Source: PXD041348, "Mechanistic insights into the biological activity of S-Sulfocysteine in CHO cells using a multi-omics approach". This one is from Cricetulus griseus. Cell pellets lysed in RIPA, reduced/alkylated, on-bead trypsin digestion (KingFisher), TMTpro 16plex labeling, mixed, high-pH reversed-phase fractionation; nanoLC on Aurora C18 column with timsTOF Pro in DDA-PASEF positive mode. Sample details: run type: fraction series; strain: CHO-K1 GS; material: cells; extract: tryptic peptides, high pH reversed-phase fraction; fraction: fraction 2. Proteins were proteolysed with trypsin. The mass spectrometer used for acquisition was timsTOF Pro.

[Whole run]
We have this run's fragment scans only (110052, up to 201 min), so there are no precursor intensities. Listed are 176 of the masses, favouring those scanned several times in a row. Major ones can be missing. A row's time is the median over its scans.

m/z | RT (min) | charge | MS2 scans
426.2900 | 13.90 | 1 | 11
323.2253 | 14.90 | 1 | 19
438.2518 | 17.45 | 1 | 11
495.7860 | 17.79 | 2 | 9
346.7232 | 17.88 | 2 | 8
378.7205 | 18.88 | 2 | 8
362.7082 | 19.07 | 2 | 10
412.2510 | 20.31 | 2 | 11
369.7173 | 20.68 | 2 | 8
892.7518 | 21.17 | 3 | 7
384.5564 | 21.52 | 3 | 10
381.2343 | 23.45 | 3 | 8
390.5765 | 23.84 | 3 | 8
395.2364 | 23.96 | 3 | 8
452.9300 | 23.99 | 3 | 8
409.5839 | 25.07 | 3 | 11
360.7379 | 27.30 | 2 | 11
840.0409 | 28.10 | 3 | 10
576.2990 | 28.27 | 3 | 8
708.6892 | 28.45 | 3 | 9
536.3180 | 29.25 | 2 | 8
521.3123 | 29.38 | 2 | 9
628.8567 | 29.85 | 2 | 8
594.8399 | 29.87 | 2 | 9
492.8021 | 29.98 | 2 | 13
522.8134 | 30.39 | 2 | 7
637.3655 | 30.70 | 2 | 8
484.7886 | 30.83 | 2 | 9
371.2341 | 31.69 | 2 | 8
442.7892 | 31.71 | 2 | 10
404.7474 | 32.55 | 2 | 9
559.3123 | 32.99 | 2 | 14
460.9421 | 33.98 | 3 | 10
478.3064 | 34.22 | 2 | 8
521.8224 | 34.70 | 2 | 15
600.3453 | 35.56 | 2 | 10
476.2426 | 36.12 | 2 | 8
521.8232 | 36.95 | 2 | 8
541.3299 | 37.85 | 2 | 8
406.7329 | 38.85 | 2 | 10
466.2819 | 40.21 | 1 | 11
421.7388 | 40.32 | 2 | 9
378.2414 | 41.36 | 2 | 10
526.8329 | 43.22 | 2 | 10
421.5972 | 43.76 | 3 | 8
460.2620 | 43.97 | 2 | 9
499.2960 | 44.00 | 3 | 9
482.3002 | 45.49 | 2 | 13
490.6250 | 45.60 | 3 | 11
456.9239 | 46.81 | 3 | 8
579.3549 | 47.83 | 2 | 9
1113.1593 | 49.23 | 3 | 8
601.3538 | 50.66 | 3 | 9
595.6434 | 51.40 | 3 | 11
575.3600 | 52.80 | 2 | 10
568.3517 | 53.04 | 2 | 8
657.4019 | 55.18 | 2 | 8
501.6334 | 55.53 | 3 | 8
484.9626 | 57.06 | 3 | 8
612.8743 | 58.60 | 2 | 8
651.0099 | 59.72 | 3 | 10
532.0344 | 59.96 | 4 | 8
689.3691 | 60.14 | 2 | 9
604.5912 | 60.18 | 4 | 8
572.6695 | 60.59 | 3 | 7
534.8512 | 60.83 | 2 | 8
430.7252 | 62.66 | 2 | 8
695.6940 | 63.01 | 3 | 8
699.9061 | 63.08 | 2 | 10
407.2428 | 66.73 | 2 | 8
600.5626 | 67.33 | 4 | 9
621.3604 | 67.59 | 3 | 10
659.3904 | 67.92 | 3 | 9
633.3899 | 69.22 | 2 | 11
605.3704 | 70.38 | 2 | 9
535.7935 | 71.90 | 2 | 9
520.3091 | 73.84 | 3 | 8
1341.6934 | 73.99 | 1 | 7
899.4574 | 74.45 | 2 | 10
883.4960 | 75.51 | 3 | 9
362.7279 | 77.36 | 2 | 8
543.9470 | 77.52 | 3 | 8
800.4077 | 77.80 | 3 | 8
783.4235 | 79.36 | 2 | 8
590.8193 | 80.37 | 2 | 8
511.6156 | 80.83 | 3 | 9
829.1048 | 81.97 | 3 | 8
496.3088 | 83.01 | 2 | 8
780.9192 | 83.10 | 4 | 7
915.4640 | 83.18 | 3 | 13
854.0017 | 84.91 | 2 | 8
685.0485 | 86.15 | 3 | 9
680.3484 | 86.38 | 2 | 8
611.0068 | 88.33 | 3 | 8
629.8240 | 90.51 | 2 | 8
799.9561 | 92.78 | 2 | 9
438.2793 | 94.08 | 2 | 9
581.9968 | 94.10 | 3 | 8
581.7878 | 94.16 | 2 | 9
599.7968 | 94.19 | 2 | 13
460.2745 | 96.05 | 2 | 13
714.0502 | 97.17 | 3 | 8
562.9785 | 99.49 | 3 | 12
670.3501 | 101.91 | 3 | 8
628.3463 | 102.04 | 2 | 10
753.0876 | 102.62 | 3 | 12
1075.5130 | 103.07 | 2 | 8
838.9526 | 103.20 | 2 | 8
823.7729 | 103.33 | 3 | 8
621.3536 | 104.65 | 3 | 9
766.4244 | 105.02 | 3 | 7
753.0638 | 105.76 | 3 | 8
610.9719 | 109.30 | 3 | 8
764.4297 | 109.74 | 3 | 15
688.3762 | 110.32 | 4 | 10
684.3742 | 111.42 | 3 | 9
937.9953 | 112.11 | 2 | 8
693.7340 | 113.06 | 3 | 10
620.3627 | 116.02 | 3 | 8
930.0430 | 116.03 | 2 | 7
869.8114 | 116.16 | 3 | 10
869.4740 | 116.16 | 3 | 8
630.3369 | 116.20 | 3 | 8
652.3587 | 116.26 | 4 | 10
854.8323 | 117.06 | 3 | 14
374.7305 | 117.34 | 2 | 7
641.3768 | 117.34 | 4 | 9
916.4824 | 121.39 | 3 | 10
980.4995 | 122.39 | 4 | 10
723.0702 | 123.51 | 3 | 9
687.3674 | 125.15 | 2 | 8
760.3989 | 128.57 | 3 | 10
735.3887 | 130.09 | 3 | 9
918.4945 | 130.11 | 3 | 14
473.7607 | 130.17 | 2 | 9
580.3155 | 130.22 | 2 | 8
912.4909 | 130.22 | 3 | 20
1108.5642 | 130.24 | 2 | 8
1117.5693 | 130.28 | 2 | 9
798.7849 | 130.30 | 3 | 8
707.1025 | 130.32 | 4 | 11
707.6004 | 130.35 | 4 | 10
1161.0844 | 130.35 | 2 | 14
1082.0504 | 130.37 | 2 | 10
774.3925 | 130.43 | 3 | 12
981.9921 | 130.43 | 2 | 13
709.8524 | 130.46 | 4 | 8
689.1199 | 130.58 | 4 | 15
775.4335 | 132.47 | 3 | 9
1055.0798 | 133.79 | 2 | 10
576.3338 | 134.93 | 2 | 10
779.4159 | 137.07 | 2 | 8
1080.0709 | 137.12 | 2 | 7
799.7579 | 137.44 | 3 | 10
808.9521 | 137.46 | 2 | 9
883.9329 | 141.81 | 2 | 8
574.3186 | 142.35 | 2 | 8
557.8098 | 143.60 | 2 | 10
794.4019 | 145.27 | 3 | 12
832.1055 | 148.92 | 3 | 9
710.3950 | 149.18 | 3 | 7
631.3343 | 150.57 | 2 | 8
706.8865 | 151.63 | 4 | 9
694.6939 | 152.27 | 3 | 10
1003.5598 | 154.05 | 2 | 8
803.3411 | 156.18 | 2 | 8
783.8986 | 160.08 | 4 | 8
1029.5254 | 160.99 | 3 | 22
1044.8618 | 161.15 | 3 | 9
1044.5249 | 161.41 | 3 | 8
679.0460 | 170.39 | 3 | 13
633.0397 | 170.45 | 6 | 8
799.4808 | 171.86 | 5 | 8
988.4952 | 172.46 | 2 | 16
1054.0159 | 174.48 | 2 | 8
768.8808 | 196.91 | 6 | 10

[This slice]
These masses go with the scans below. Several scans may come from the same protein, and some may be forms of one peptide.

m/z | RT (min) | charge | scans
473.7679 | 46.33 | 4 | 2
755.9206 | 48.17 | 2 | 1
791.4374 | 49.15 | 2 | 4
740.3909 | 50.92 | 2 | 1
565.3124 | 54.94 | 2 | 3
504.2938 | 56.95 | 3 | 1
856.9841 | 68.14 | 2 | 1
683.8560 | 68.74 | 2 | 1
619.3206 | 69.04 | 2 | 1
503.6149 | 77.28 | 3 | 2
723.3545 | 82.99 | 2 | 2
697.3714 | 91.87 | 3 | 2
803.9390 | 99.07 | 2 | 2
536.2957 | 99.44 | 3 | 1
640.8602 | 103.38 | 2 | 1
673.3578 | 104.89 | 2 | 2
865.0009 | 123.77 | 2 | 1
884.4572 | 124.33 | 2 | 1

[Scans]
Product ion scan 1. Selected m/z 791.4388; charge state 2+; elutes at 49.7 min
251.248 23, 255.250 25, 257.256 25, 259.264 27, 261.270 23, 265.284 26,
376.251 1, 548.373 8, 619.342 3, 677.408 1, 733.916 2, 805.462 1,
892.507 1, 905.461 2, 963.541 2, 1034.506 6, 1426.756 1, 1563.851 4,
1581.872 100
Possible identities: {"[+304.2071]-AAGDASQEPK[+304.2071]": 0.90}
From: High-mobility group nucleosome binding domain 5 (Hmgn5, G3I1P6)
Annotated peaks: 548.373 is y(2), 677.408 is y(3), 805.462 is y(4), 892.507 is y(5), 963.541 is y(6), 376.251 is b(1), 619.342 is b(4), 905.461 is b(7), 1034.506 is b(8), 1581.872 is parent

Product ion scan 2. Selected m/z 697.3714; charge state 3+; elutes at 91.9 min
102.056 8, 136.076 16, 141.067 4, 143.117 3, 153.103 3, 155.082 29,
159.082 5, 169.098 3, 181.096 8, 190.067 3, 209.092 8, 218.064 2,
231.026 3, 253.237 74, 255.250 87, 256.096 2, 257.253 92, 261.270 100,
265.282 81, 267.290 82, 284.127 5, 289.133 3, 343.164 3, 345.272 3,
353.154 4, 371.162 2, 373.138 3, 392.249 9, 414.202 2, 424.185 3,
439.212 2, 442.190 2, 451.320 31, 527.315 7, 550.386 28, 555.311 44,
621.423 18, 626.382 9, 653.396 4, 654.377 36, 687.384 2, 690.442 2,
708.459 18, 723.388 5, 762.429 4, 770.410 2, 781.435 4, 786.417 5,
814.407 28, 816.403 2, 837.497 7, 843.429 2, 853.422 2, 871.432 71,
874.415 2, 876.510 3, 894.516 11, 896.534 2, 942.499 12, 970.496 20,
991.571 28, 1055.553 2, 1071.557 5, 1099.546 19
Possible identities: {"[+304.2071]-SYVC[+57.0215]GVEPGESAVK[+304.2071]": 0.99}
From: F-box only protein 7 (H671_1g2848, A0A061IJE0)
Annotated peaks: 451.320 is y(1), 550.386 is y(2), 621.423 is y(3), 708.459 is y(4), 837.497 is y(5), 894.516 is y(6), 991.571 is y(7), 392.249 is b(1), 555.311 is b(2), 654.377 is b(3), 814.407 is b(4), 871.432 is b(5), 970.496 is b(6), 1099.546 is b(7), 690.442 is y(4)-H2O, 876.510 is y(6)-H2O, 853.422 is b(5)-H2O, 527.315 is a(2), 626.382 is a(3), 786.417 is a(4), 843.429 is a(5), 942.499 is a(6), 442.190 is PGESA internal, 102.056 is E immonium, 136.076 is Y immonium

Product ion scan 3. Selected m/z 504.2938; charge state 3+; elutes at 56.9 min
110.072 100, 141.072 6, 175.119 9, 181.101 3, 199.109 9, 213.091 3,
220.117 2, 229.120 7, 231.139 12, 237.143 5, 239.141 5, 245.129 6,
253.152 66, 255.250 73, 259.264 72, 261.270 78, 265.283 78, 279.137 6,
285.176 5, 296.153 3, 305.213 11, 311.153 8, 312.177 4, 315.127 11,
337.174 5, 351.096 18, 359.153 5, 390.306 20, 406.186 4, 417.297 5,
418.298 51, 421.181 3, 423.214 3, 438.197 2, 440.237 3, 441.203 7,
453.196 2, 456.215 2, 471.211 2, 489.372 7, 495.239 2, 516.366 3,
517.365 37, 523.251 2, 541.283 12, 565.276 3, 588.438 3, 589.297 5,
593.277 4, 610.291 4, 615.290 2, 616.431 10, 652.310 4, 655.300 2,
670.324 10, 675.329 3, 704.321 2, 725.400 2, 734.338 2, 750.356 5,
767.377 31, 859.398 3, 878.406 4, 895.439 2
Possible identities: {"[+304.2071]-IVVQPETQHR": 0.99}
From: Nuclear factor of activated T-cells 5 (Nfat5, A0A9J7JIB3)
Annotated peaks: 175.119 is y(1), 312.177 is y(2), 440.237 is y(3), 541.283 is y(4), 670.324 is y(5), 767.377 is y(6), 895.439 is y(7), 418.298 is b(1), 517.365 is b(2), 616.431 is b(3), 423.214 is y(3)-NH3, 652.310 is y(5)-H2O, 750.356 is y(6)-NH3, 878.406 is y(7)-NH3, 390.306 is a(1), 489.372 is a(2), 588.438 is a(3), 359.153 is ETQ internal, 110.072 is H immonium, 305.213 is tag ion

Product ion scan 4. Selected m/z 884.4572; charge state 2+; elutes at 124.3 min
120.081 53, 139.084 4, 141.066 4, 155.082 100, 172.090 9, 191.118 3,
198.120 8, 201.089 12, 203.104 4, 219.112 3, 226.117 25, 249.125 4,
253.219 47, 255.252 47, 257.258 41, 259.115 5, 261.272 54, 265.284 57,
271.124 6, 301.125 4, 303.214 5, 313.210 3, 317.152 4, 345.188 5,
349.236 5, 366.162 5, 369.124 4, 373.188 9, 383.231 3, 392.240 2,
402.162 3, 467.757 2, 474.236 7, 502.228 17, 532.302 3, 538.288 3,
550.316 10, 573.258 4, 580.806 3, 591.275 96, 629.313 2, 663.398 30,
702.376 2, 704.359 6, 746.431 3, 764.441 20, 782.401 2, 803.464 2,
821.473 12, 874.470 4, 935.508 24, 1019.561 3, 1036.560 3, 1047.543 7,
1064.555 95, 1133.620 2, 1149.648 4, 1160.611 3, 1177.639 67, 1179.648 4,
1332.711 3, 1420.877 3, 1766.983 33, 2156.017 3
Possible identities: {"[+304.2071]-SGTITGNELPGAFEA": 0.99}
From: Calpain, small subunit 1 (A0A8C2MLT8)
Annotated peaks: 366.162 is y(3), 591.275 is y(6), 704.359 is y(7), 392.240 is b(1), 550.316 is b(3), 663.398 is b(4), 764.441 is b(5), 821.473 is b(6), 935.508 is b(7), 1064.555 is b(8), 1177.639 is b(9), 201.089 is y(2)-H2O, 573.258 is y(6)-H2O, 532.302 is b(3)-H2O, 746.431 is b(5)-H2O, 803.464 is b(6)-H2O, 1047.543 is b(8)-NH3, 1160.611 is b(9)-NH3, 1036.560 is a(8), 155.082 is PG internal, 191.118 is AF-CO internal, 219.112 is AF internal, 226.117 is PGA internal, 373.188 is PGAF internal, 402.162 is TGNE internal, 502.228 is PGAFE internal, 120.081 is F immonium

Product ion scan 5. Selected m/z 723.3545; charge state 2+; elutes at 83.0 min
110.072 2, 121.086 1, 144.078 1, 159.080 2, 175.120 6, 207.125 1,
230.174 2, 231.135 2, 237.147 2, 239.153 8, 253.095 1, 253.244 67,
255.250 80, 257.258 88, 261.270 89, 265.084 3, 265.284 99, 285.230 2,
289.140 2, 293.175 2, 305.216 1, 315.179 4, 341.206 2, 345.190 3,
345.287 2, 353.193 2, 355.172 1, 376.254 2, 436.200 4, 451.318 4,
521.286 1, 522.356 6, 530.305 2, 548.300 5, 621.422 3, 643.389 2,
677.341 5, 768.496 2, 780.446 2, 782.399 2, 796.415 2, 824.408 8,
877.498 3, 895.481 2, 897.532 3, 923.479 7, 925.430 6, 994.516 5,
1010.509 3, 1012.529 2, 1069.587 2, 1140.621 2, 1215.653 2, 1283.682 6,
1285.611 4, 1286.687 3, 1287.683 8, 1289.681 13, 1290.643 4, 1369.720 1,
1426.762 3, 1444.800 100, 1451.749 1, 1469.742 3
Possible identities: {"[+304.2071]-TDGFGLDTC[+57.0215]R": 0.90}
From: Calpain, small subunit 1 (A0A8C2MLT8)
Annotated peaks: 175.120 is y(1), 436.200 is y(3), 925.430 is y(8), 521.286 is b(2), 782.399 is b(5), 895.481 is b(6), 1010.509 is b(7), 305.216 is tag ion
Apparently also in the isolation window: [+304.2071]-AGDEFVAK[+304.2071]/2 at m/z 722.92, with 451.318 is y(1), 522.356 is y(2), 548.300 is b(3), 621.422 is y(3), 677.341 is b(4), 768.496 is y(4), 824.408 is b(5), 897.532 is y(5), 923.479 is b(6), 994.516 is b(7), 1069.587 is y(7)

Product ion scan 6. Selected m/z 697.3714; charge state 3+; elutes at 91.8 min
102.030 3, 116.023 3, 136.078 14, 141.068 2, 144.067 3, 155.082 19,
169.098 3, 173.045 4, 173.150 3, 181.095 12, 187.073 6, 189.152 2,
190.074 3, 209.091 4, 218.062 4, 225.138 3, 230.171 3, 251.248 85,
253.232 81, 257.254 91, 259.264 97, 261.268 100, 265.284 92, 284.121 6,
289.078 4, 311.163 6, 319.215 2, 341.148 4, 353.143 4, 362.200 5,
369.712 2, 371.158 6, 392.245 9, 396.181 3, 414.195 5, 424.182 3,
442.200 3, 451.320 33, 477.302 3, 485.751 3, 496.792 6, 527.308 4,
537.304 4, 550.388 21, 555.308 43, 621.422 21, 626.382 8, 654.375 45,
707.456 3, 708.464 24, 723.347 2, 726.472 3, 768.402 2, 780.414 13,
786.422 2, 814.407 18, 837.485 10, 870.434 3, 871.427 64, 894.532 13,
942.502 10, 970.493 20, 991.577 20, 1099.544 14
Same precursor as scan 2 and at about the same time. Recurring here: scan 2's b(7), y(1), y(2), y(3), y(4), y(5), y(6) and y(7).
Possible identities: {"[+304.2071]-SYVC[+57.0215]GVEPGESAVK[+304.2071]": 0.99}
From: F-box only protein 7 (H671_1g2848, A0A061IJE0)
Annotated peaks: 451.320 is y(1), 550.388 is y(2), 621.422 is y(3), 708.464 is y(4), 837.485 is y(5), 894.532 is y(6), 991.577 is y(7), 768.402 is y(12)^2, 392.245 is b(1), 555.308 is b(2), 654.375 is b(3), 814.407 is b(4), 871.427 is b(5), 970.493 is b(6), 1099.544 is b(7), 537.304 is b(2)-H2O, 527.308 is a(2), 626.382 is a(3), 942.502 is a(6), 284.121 is EPG internal, 371.158 is PGES internal, 136.078 is Y immonium

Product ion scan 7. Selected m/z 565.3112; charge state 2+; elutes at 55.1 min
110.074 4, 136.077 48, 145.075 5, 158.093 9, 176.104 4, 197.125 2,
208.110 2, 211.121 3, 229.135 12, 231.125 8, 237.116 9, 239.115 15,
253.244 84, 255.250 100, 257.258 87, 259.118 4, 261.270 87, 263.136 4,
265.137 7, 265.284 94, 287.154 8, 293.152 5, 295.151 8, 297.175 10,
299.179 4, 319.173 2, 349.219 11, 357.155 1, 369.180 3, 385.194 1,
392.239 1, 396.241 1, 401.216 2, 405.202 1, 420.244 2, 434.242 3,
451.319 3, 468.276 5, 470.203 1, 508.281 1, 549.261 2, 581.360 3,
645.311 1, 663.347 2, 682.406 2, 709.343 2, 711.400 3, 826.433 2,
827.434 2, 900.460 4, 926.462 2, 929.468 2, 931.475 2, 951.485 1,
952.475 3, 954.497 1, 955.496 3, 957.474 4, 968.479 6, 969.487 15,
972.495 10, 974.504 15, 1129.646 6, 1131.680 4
Possible identities: {"[+304.2071]-YLTEGSR": 0.90}
From: Nuclear factor of activated T-cells 5 (Nfat5, A0A9J7JIB3)
Annotated peaks: 319.173 is y(3), 549.261 is y(5), 468.276 is b(1), 581.360 is b(2), 682.406 is b(3), 955.496 is b(6), 158.093 is y(1)-NH3, 136.077 is Y immonium

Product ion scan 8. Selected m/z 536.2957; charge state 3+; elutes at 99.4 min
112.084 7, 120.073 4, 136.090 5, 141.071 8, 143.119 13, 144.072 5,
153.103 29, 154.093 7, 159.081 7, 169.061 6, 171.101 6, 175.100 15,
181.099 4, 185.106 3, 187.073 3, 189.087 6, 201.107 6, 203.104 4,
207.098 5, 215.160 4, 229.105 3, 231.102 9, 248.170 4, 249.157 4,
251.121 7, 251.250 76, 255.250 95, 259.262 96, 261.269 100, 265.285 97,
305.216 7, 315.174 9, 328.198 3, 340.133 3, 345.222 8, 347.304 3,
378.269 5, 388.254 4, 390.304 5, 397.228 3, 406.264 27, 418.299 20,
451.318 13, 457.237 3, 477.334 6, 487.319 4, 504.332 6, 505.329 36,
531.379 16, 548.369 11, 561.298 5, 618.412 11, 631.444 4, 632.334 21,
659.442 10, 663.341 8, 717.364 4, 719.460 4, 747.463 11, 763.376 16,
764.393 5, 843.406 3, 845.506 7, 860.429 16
Possible identities: {"[+304.2071]-TVIEPMASEGLR": 0.99}
From: Calcium-transporting ATPase (Atp2b1, A0A8C2MK36)
Annotated peaks: 345.222 is y(3), 561.298 is y(5), 632.334 is y(6), 763.376 is y(7), 860.429 is y(8), 406.264 is b(1), 505.329 is b(2), 618.412 is b(3), 747.463 is b(4), 136.090 is y(2)-NH3^2, 328.198 is y(3)-NH3, 457.237 is y(4)-NH3, 843.406 is y(8)-NH3, 487.319 is b(2)-H2O, 378.269 is a(1), 477.334 is a(2), 719.460 is a(4), 305.216 is tag ion

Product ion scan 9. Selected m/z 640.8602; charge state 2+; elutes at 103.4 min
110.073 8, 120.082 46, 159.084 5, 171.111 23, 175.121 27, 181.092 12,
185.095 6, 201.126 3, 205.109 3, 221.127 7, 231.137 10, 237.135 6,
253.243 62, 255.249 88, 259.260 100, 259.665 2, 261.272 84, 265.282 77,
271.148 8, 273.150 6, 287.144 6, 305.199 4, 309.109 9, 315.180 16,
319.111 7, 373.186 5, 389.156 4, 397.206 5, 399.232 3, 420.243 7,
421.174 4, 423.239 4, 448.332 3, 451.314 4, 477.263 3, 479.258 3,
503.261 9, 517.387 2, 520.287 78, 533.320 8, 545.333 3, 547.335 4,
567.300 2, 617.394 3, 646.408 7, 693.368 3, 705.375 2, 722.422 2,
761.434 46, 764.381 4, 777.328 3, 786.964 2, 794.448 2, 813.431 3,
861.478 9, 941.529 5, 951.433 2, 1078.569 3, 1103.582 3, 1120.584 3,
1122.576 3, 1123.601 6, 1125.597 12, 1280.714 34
Possible identities: {"[+304.2071]-DIIDPTFR": 0.98}
From: Di-N-acetylchitobiase (Ctbs, A0A9J7F8U3)
Annotated peaks: 175.121 is y(1), 423.239 is y(3), 520.287 is y(4), 861.478 is y(7), 420.243 is b(1), 533.320 is b(2), 646.408 is b(3), 761.434 is b(4), 503.261 is y(4)-NH3, 941.529 is b(6)-H2O, 1280.714 is parent, 120.082 is F immonium

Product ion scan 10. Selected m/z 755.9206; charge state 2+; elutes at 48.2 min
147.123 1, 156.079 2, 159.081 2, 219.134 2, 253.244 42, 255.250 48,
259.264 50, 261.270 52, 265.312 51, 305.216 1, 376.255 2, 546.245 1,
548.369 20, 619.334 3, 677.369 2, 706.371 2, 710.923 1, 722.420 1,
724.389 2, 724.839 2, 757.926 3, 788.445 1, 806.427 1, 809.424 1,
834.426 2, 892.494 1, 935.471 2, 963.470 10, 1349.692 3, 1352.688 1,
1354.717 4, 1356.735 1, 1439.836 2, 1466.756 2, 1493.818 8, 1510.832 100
Against scan 1, the neutral mass is about 71.04 Da lighter. The peaks in common include scan 1's b(1), y(2) and y(5). Shifted by that mass: scan 1's b(7) to 834.426 (b(6) here), b(8) to 963.470 (b(7) here).
Possible identities: {"[+304.2071]-AGDASQEPK[+304.2071]": 0.75, "none of these": 0.25}
From: High-mobility group nucleosome binding domain 5 (Hmgn5, G3I1P6), if the peptide is right
Annotated peaks: 548.369 is y(2), 892.494 is y(5), 376.255 is b(1), 619.334 is b(4), 706.371 is b(5), 834.426 is b(6), 963.470 is b(7), 788.445 is y(4)-NH3, 806.427 is a(6), 935.471 is a(7), 1510.832 is parent, 305.216 is tag ion

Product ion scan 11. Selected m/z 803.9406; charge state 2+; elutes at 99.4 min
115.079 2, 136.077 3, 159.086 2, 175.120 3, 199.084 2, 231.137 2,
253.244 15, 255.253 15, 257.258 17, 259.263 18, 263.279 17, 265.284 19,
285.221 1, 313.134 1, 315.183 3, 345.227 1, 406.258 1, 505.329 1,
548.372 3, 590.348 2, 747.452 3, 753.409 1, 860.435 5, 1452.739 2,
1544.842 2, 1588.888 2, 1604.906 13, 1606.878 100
Same neutral mass as scan 8, at another charge and at about the same time. Shared peaks include scan 8's b(1), b(2), b(4), y(3) and y(8).
Possible identities: {"[+304.2071]-TVIEPMASEGLR": 0.90}
From: Calcium-transporting ATPase (Atp2b1, A0A8C2MK36)
Annotated peaks: 175.120 is y(1), 345.227 is y(3), 860.435 is y(8), 406.258 is b(1), 505.329 is b(2), 747.452 is b(4), 1606.878 is parent

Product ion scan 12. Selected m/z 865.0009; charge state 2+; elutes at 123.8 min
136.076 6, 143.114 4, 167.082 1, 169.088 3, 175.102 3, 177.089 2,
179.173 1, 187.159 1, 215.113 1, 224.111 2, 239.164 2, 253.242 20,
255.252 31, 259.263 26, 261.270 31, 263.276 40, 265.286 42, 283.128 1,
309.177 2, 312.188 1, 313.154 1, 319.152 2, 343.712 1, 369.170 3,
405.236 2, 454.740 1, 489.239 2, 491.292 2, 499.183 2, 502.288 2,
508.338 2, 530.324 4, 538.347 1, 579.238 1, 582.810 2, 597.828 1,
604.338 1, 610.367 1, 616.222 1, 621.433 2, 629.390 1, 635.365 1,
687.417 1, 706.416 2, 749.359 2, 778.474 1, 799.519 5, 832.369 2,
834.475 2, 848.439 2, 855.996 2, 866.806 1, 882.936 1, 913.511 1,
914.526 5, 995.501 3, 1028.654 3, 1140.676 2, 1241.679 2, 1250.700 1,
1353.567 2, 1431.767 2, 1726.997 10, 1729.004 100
Possible identities: {"[+304.2071]-GEEEVFLIGK[+304.2071]": 0.90}
From: Nuclear factor of activated T-cells 5 (Nfat5, A0A9J7JIB3)
Annotated peaks: 508.338 is y(2), 621.433 is y(3), 749.359 is b(4), 848.439 is b(5), 995.501 is b(6), 855.996 is parent-H2O^2, 1729.004 is parent

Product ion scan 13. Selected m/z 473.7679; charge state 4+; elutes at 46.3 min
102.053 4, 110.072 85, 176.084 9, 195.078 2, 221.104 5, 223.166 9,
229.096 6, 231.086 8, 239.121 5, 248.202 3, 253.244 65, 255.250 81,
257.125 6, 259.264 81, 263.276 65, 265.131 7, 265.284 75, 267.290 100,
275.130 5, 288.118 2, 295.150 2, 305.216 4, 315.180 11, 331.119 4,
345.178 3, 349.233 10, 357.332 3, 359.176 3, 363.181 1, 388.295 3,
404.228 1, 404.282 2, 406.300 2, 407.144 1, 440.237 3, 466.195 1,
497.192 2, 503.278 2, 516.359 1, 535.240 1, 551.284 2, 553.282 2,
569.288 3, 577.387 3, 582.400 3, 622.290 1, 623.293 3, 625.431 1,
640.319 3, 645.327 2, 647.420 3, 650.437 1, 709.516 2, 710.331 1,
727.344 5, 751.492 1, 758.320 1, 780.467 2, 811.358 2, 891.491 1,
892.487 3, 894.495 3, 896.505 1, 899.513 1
Possible identities: {"[+304.2071]-K[+304.2071]AEDLSAEQHR": 0.90}
From: Lysophospholipid acyltransferase 1 (Mboat1, G3GWW5)
Annotated peaks: 440.237 is y(3), 569.288 is y(4), 640.319 is y(5), 727.344 is y(6), 295.150 is y(2)-NH3, 623.293 is y(5)-NH3, 710.331 is y(6)-NH3, 709.516 is a(1), 110.072 is H immonium, 305.216 is tag ion

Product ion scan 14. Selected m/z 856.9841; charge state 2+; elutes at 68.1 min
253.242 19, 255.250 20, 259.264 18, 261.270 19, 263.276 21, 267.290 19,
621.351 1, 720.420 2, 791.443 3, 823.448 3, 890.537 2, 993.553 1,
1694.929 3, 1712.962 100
Possible identities: {"[+304.2071]-TTNVAVEENK[+304.2071]": 0.90}
From: High-mobility group nucleosome binding domain 5 (Hmgn5, G3I1P6)
Annotated peaks: 823.448 is y(4), 993.553 is y(6), 621.351 is b(3), 720.420 is b(4), 1712.962 is parent

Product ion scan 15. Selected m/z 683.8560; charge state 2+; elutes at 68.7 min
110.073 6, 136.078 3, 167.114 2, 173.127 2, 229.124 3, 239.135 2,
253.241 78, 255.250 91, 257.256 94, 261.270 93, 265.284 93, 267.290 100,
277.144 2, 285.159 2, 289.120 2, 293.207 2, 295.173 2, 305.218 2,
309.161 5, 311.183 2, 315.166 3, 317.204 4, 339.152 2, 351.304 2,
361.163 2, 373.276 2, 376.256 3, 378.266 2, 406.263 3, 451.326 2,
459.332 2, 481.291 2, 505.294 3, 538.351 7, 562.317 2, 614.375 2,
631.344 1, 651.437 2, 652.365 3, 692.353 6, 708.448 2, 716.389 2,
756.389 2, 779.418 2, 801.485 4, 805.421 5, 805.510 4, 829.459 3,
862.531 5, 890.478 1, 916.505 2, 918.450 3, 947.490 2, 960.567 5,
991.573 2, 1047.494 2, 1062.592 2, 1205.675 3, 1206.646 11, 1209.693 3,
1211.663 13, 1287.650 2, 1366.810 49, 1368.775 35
Possible identities: no peptide assigned

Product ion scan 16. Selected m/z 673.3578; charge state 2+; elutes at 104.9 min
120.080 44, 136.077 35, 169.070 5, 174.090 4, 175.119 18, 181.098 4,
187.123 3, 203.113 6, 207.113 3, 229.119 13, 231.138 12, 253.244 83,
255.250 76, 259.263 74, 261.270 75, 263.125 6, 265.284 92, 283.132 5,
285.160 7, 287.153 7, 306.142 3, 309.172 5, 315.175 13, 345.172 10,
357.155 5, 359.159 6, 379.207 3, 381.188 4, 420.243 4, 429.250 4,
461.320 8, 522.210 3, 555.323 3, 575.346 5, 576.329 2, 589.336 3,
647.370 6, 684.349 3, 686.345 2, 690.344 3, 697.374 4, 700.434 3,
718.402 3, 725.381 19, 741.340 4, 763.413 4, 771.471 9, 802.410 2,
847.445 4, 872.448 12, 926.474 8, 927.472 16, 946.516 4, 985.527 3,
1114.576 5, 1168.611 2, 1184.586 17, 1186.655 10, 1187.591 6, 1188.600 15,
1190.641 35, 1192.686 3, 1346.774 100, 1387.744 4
Possible identities: {"[+304.2071]-DYAAFIEGR": 0.99}
From: Lysophospholipid acyltransferase 1 (Mboat1, G3GWW5)
Annotated peaks: 175.119 is y(1), 763.413 is y(7), 926.474 is y(8), 420.243 is b(1), 725.381 is b(4), 872.448 is b(5), 985.527 is b(6), 1114.576 is b(7), 120.080 is F immonium, 136.077 is Y immonium

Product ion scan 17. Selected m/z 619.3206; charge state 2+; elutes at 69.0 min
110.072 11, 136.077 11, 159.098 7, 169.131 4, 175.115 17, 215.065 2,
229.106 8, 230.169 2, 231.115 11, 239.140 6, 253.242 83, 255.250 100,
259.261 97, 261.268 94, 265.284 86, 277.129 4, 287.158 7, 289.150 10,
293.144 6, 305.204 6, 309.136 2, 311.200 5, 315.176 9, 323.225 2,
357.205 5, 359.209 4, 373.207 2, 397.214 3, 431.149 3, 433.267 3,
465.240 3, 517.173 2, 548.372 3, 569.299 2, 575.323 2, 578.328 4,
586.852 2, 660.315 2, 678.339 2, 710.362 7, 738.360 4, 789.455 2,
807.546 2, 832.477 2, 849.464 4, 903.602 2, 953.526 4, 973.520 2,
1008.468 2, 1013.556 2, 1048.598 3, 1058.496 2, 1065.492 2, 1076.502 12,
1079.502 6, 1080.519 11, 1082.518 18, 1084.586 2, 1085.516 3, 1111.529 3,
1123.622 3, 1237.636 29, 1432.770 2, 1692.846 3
Possible identities: {"[+304.2071]-C[+57.0215]LC[+57.0215]VPER": 0.80, "none of these": 0.20}
From: SHANK-associated RH domain interacting protein (Sharpin, A0A8C2MCB7), if the peptide is right
Annotated peaks: 660.315 is y(5), 465.240 is b(1), 578.328 is b(2), 738.360 is b(3), 710.362 is a(3), 1237.636 is parent

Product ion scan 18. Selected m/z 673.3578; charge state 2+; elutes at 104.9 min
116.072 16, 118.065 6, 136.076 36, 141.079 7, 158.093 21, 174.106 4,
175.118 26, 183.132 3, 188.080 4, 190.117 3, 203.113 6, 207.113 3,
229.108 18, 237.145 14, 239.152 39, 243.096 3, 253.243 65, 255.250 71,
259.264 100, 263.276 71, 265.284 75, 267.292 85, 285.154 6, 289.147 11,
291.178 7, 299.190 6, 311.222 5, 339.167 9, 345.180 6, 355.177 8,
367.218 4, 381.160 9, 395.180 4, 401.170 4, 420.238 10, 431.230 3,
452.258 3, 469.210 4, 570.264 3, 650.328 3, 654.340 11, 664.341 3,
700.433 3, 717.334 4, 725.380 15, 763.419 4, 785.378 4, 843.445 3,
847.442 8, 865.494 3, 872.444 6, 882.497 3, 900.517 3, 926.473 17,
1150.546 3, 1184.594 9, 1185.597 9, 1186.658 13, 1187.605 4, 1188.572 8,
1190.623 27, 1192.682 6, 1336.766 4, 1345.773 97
Same precursor as scan 16 and at about the same time. Shared peaks include that scan's b(1), b(4), b(5), y(1), y(7) and y(8).
Possible identities: {"[+304.2071]-DYAAFIEGR": 0.90}
From: Lysophospholipid acyltransferase 1 (Mboat1, G3GWW5)
Annotated peaks: 175.118 is y(1), 763.419 is y(7), 926.473 is y(8), 420.238 is b(1), 654.340 is b(3), 725.380 is b(4), 872.444 is b(5), 158.093 is y(1)-NH3, 664.341 is parent-H2O^2, 136.076 is Y immonium

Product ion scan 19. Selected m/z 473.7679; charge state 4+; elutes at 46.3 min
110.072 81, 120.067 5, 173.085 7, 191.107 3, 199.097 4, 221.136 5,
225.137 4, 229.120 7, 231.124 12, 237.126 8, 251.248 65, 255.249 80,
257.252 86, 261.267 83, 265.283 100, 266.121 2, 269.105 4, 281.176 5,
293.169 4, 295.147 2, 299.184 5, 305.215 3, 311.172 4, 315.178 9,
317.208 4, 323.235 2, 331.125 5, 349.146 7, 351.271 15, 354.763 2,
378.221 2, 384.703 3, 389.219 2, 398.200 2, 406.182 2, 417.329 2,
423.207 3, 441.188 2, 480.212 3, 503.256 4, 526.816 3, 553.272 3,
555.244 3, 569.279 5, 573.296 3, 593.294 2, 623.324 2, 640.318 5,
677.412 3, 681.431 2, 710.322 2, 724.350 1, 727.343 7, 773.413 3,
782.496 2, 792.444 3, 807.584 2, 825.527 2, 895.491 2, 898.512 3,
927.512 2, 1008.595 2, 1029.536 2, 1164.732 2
Same precursor as scan 13 and at about the same time. The peaks in common include scan 13's y(4), y(5) and y(6).
Possible identities: {"[+304.2071]-K[+304.2071]AEDLSAEQHR": 0.90}
From: Lysophospholipid acyltransferase 1 (Mboat1, G3GWW5)
Annotated peaks: 569.279 is y(4), 640.318 is y(5), 727.343 is y(6), 526.816 is b(4)^2, 295.147 is y(2)-NH3, 423.207 is y(3)-NH3, 710.322 is y(6)-NH3, 110.072 is H immonium, 305.215 is tag ion

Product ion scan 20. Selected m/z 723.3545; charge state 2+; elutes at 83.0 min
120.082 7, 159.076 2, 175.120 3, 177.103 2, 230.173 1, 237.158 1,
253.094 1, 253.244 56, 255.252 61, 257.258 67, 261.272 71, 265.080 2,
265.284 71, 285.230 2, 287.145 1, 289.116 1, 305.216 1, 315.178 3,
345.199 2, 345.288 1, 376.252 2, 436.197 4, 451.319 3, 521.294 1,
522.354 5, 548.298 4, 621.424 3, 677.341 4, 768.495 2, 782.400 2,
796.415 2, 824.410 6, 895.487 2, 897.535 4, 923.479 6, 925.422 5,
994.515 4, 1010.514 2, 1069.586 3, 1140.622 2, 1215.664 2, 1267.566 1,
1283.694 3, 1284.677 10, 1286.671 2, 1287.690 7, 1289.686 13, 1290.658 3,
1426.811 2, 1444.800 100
Same precursor as scan 5 and at about the same time. Shared peaks include that scan's b(2), b(5), b(6), b(7), y(1), y(3) and y(8).
Possible identities: {"[+304.2071]-TDGFGLDTC[+57.0215]R": 0.90}
From: Calpain, small subunit 1 (A0A8C2MLT8)
Annotated peaks: 175.120 is y(1), 436.197 is y(3), 925.422 is y(8), 521.294 is b(2), 782.400 is b(5), 895.487 is b(6), 1010.514 is b(7), 120.082 is F immonium, 305.216 is tag ion
Apparently also in the isolation window: [+304.2071]-AGDEFVAK[+304.2071]/2 at m/z 722.92, with 451.319 is y(1), 548.298 is b(3), 621.424 is y(3), 677.341 is b(4), 768.495 is y(4), 824.410 is b(5), 897.535 is y(5), 923.479 is b(6), 994.515 is b(7), 1069.586 is y(7)

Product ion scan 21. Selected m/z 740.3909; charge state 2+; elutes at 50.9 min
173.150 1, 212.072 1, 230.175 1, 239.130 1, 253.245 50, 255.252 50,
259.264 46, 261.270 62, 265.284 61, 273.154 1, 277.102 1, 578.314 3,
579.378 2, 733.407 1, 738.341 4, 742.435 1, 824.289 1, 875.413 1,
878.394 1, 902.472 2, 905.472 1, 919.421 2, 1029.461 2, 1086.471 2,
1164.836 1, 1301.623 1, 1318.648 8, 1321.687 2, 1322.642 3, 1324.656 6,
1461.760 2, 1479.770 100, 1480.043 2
Possible identities: {"[+304.2071]-GSEC[+57.0215]YQK[+304.2071]": 0.90}
From: Cell division cycle protein 27 homolog (Cdc27, A0A8C2QGW7)
Annotated peaks: 579.378 is y(2), 742.435 is y(3), 902.472 is y(4), 578.314 is b(3), 738.341 is b(4), 1029.461 is b(6), 1479.770 is parent

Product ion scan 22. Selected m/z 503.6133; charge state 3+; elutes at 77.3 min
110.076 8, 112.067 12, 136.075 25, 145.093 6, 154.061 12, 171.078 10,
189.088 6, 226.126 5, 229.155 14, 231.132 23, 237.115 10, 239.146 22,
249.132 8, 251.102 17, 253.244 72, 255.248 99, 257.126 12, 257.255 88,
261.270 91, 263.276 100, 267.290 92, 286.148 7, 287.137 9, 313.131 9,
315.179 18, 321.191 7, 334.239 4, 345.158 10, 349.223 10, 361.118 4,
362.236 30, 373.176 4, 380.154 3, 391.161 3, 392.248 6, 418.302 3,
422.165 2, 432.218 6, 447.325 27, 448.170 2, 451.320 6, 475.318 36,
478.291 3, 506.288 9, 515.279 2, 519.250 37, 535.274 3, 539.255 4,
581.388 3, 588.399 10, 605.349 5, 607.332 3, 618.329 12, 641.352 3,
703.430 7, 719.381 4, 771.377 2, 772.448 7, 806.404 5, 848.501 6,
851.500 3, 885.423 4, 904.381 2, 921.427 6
Possible identities: {"[+304.2071]-GIIDSTVSEQR": 0.99}
From: Calcium-transporting ATPase (Atp2b1, A0A8C2MK36)
Annotated peaks: 432.218 is y(3), 519.250 is y(4), 618.329 is y(5), 719.381 is y(6), 806.404 is y(7), 921.427 is y(8), 362.236 is b(1), 475.318 is b(2), 588.399 is b(3), 703.430 is b(4), 286.148 is y(2)-NH3, 772.448 is b(5)-H2O, 334.239 is a(1), 447.325 is a(2)

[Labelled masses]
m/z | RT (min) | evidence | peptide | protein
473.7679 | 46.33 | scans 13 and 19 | [+304.2071]-K[+304.2071]AEDLSAEQHR | Mboat1
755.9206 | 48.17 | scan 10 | [+304.2071]-AGDASQEPK[+304.2071] (uncertain) | Hmgn5, if the peptide is right
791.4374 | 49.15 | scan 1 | [+304.2071]-AAGDASQEPK[+304.2071] | Hmgn5
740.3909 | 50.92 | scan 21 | [+304.2071]-GSEC[+57.0215]YQK[+304.2071] | Cdc27
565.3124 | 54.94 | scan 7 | [+304.2071]-YLTEGSR | Nfat5
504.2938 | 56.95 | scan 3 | [+304.2071]-IVVQPETQHR | Nfat5
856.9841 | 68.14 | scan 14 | [+304.2071]-TTNVAVEENK[+304.2071] | Hmgn5
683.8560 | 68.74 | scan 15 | unknown | -
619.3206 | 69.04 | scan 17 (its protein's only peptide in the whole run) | [+304.2071]-C[+57.0215]LC[+57.0215]VPER (uncertain) | Sharpin, if the peptide is right (rests on one peptide)
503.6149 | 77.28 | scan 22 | [+304.2071]-GIIDSTVSEQR | Atp2b1
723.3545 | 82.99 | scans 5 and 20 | [+304.2071]-TDGFGLDTC[+57.0215]R | Calpain, small subunit 1 (A0A8C2MLT8)
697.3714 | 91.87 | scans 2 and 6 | [+304.2071]-SYVC[+57.0215]GVEPGESAVK[+304.2071] | F-box only protein 7 (A0A061IJE0)
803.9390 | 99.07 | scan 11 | [+304.2071]-TVIEPMASEGLR | Atp2b1
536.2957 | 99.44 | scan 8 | [+304.2071]-TVIEPMASEGLR | Atp2b1
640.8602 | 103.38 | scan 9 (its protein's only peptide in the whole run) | [+304.2071]-DIIDPTFR | Ctbs (rests on one peptide)
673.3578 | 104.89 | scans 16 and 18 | [+304.2071]-DYAAFIEGR | Mboat1
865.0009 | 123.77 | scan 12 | [+304.2071]-GEEEVFLIGK[+304.2071] | Nfat5
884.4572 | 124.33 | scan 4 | [+304.2071]-SGTITGNELPGAFEA | Calpain, small subunit 1 (A0A8C2MLT8)

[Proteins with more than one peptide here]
- Scans 1 and 14: 2 peptides of High-mobility group nucleosome binding domain 5 (Hmgn5, G3I1P6). These scans cover residues 6-15 and 45-54 of its 297 residues. Scan 10 may belong here too.
- Scans 3, 7 and 12: 3 peptides of Nuclear factor of activated T-cells 5 (Nfat5, A0A9J7JIB3). These scans cover residues 302-311, 314-320 and 477-486 of its 1552 residues.
- Scans 4, 5 and 20: 2 peptides of Calpain, small subunit 1 (A0A8C2MLT8). These scans cover residues 141-150 and 191-205 of its 273 residues.
- Scans 8, 11 and 22: 2 peptides of Calcium-transporting ATPase (Atp2b1, A0A8C2MK36). These scans cover residues 635-646 and 779-789 of its 1258 residues.
- Scans 13, 16, 18 and 19: 2 peptides of Lysophospholipid acyltransferase 1 (Mboat1, G3GWW5). These scans cover residues 162-172 and 204-212 of its 492 residues.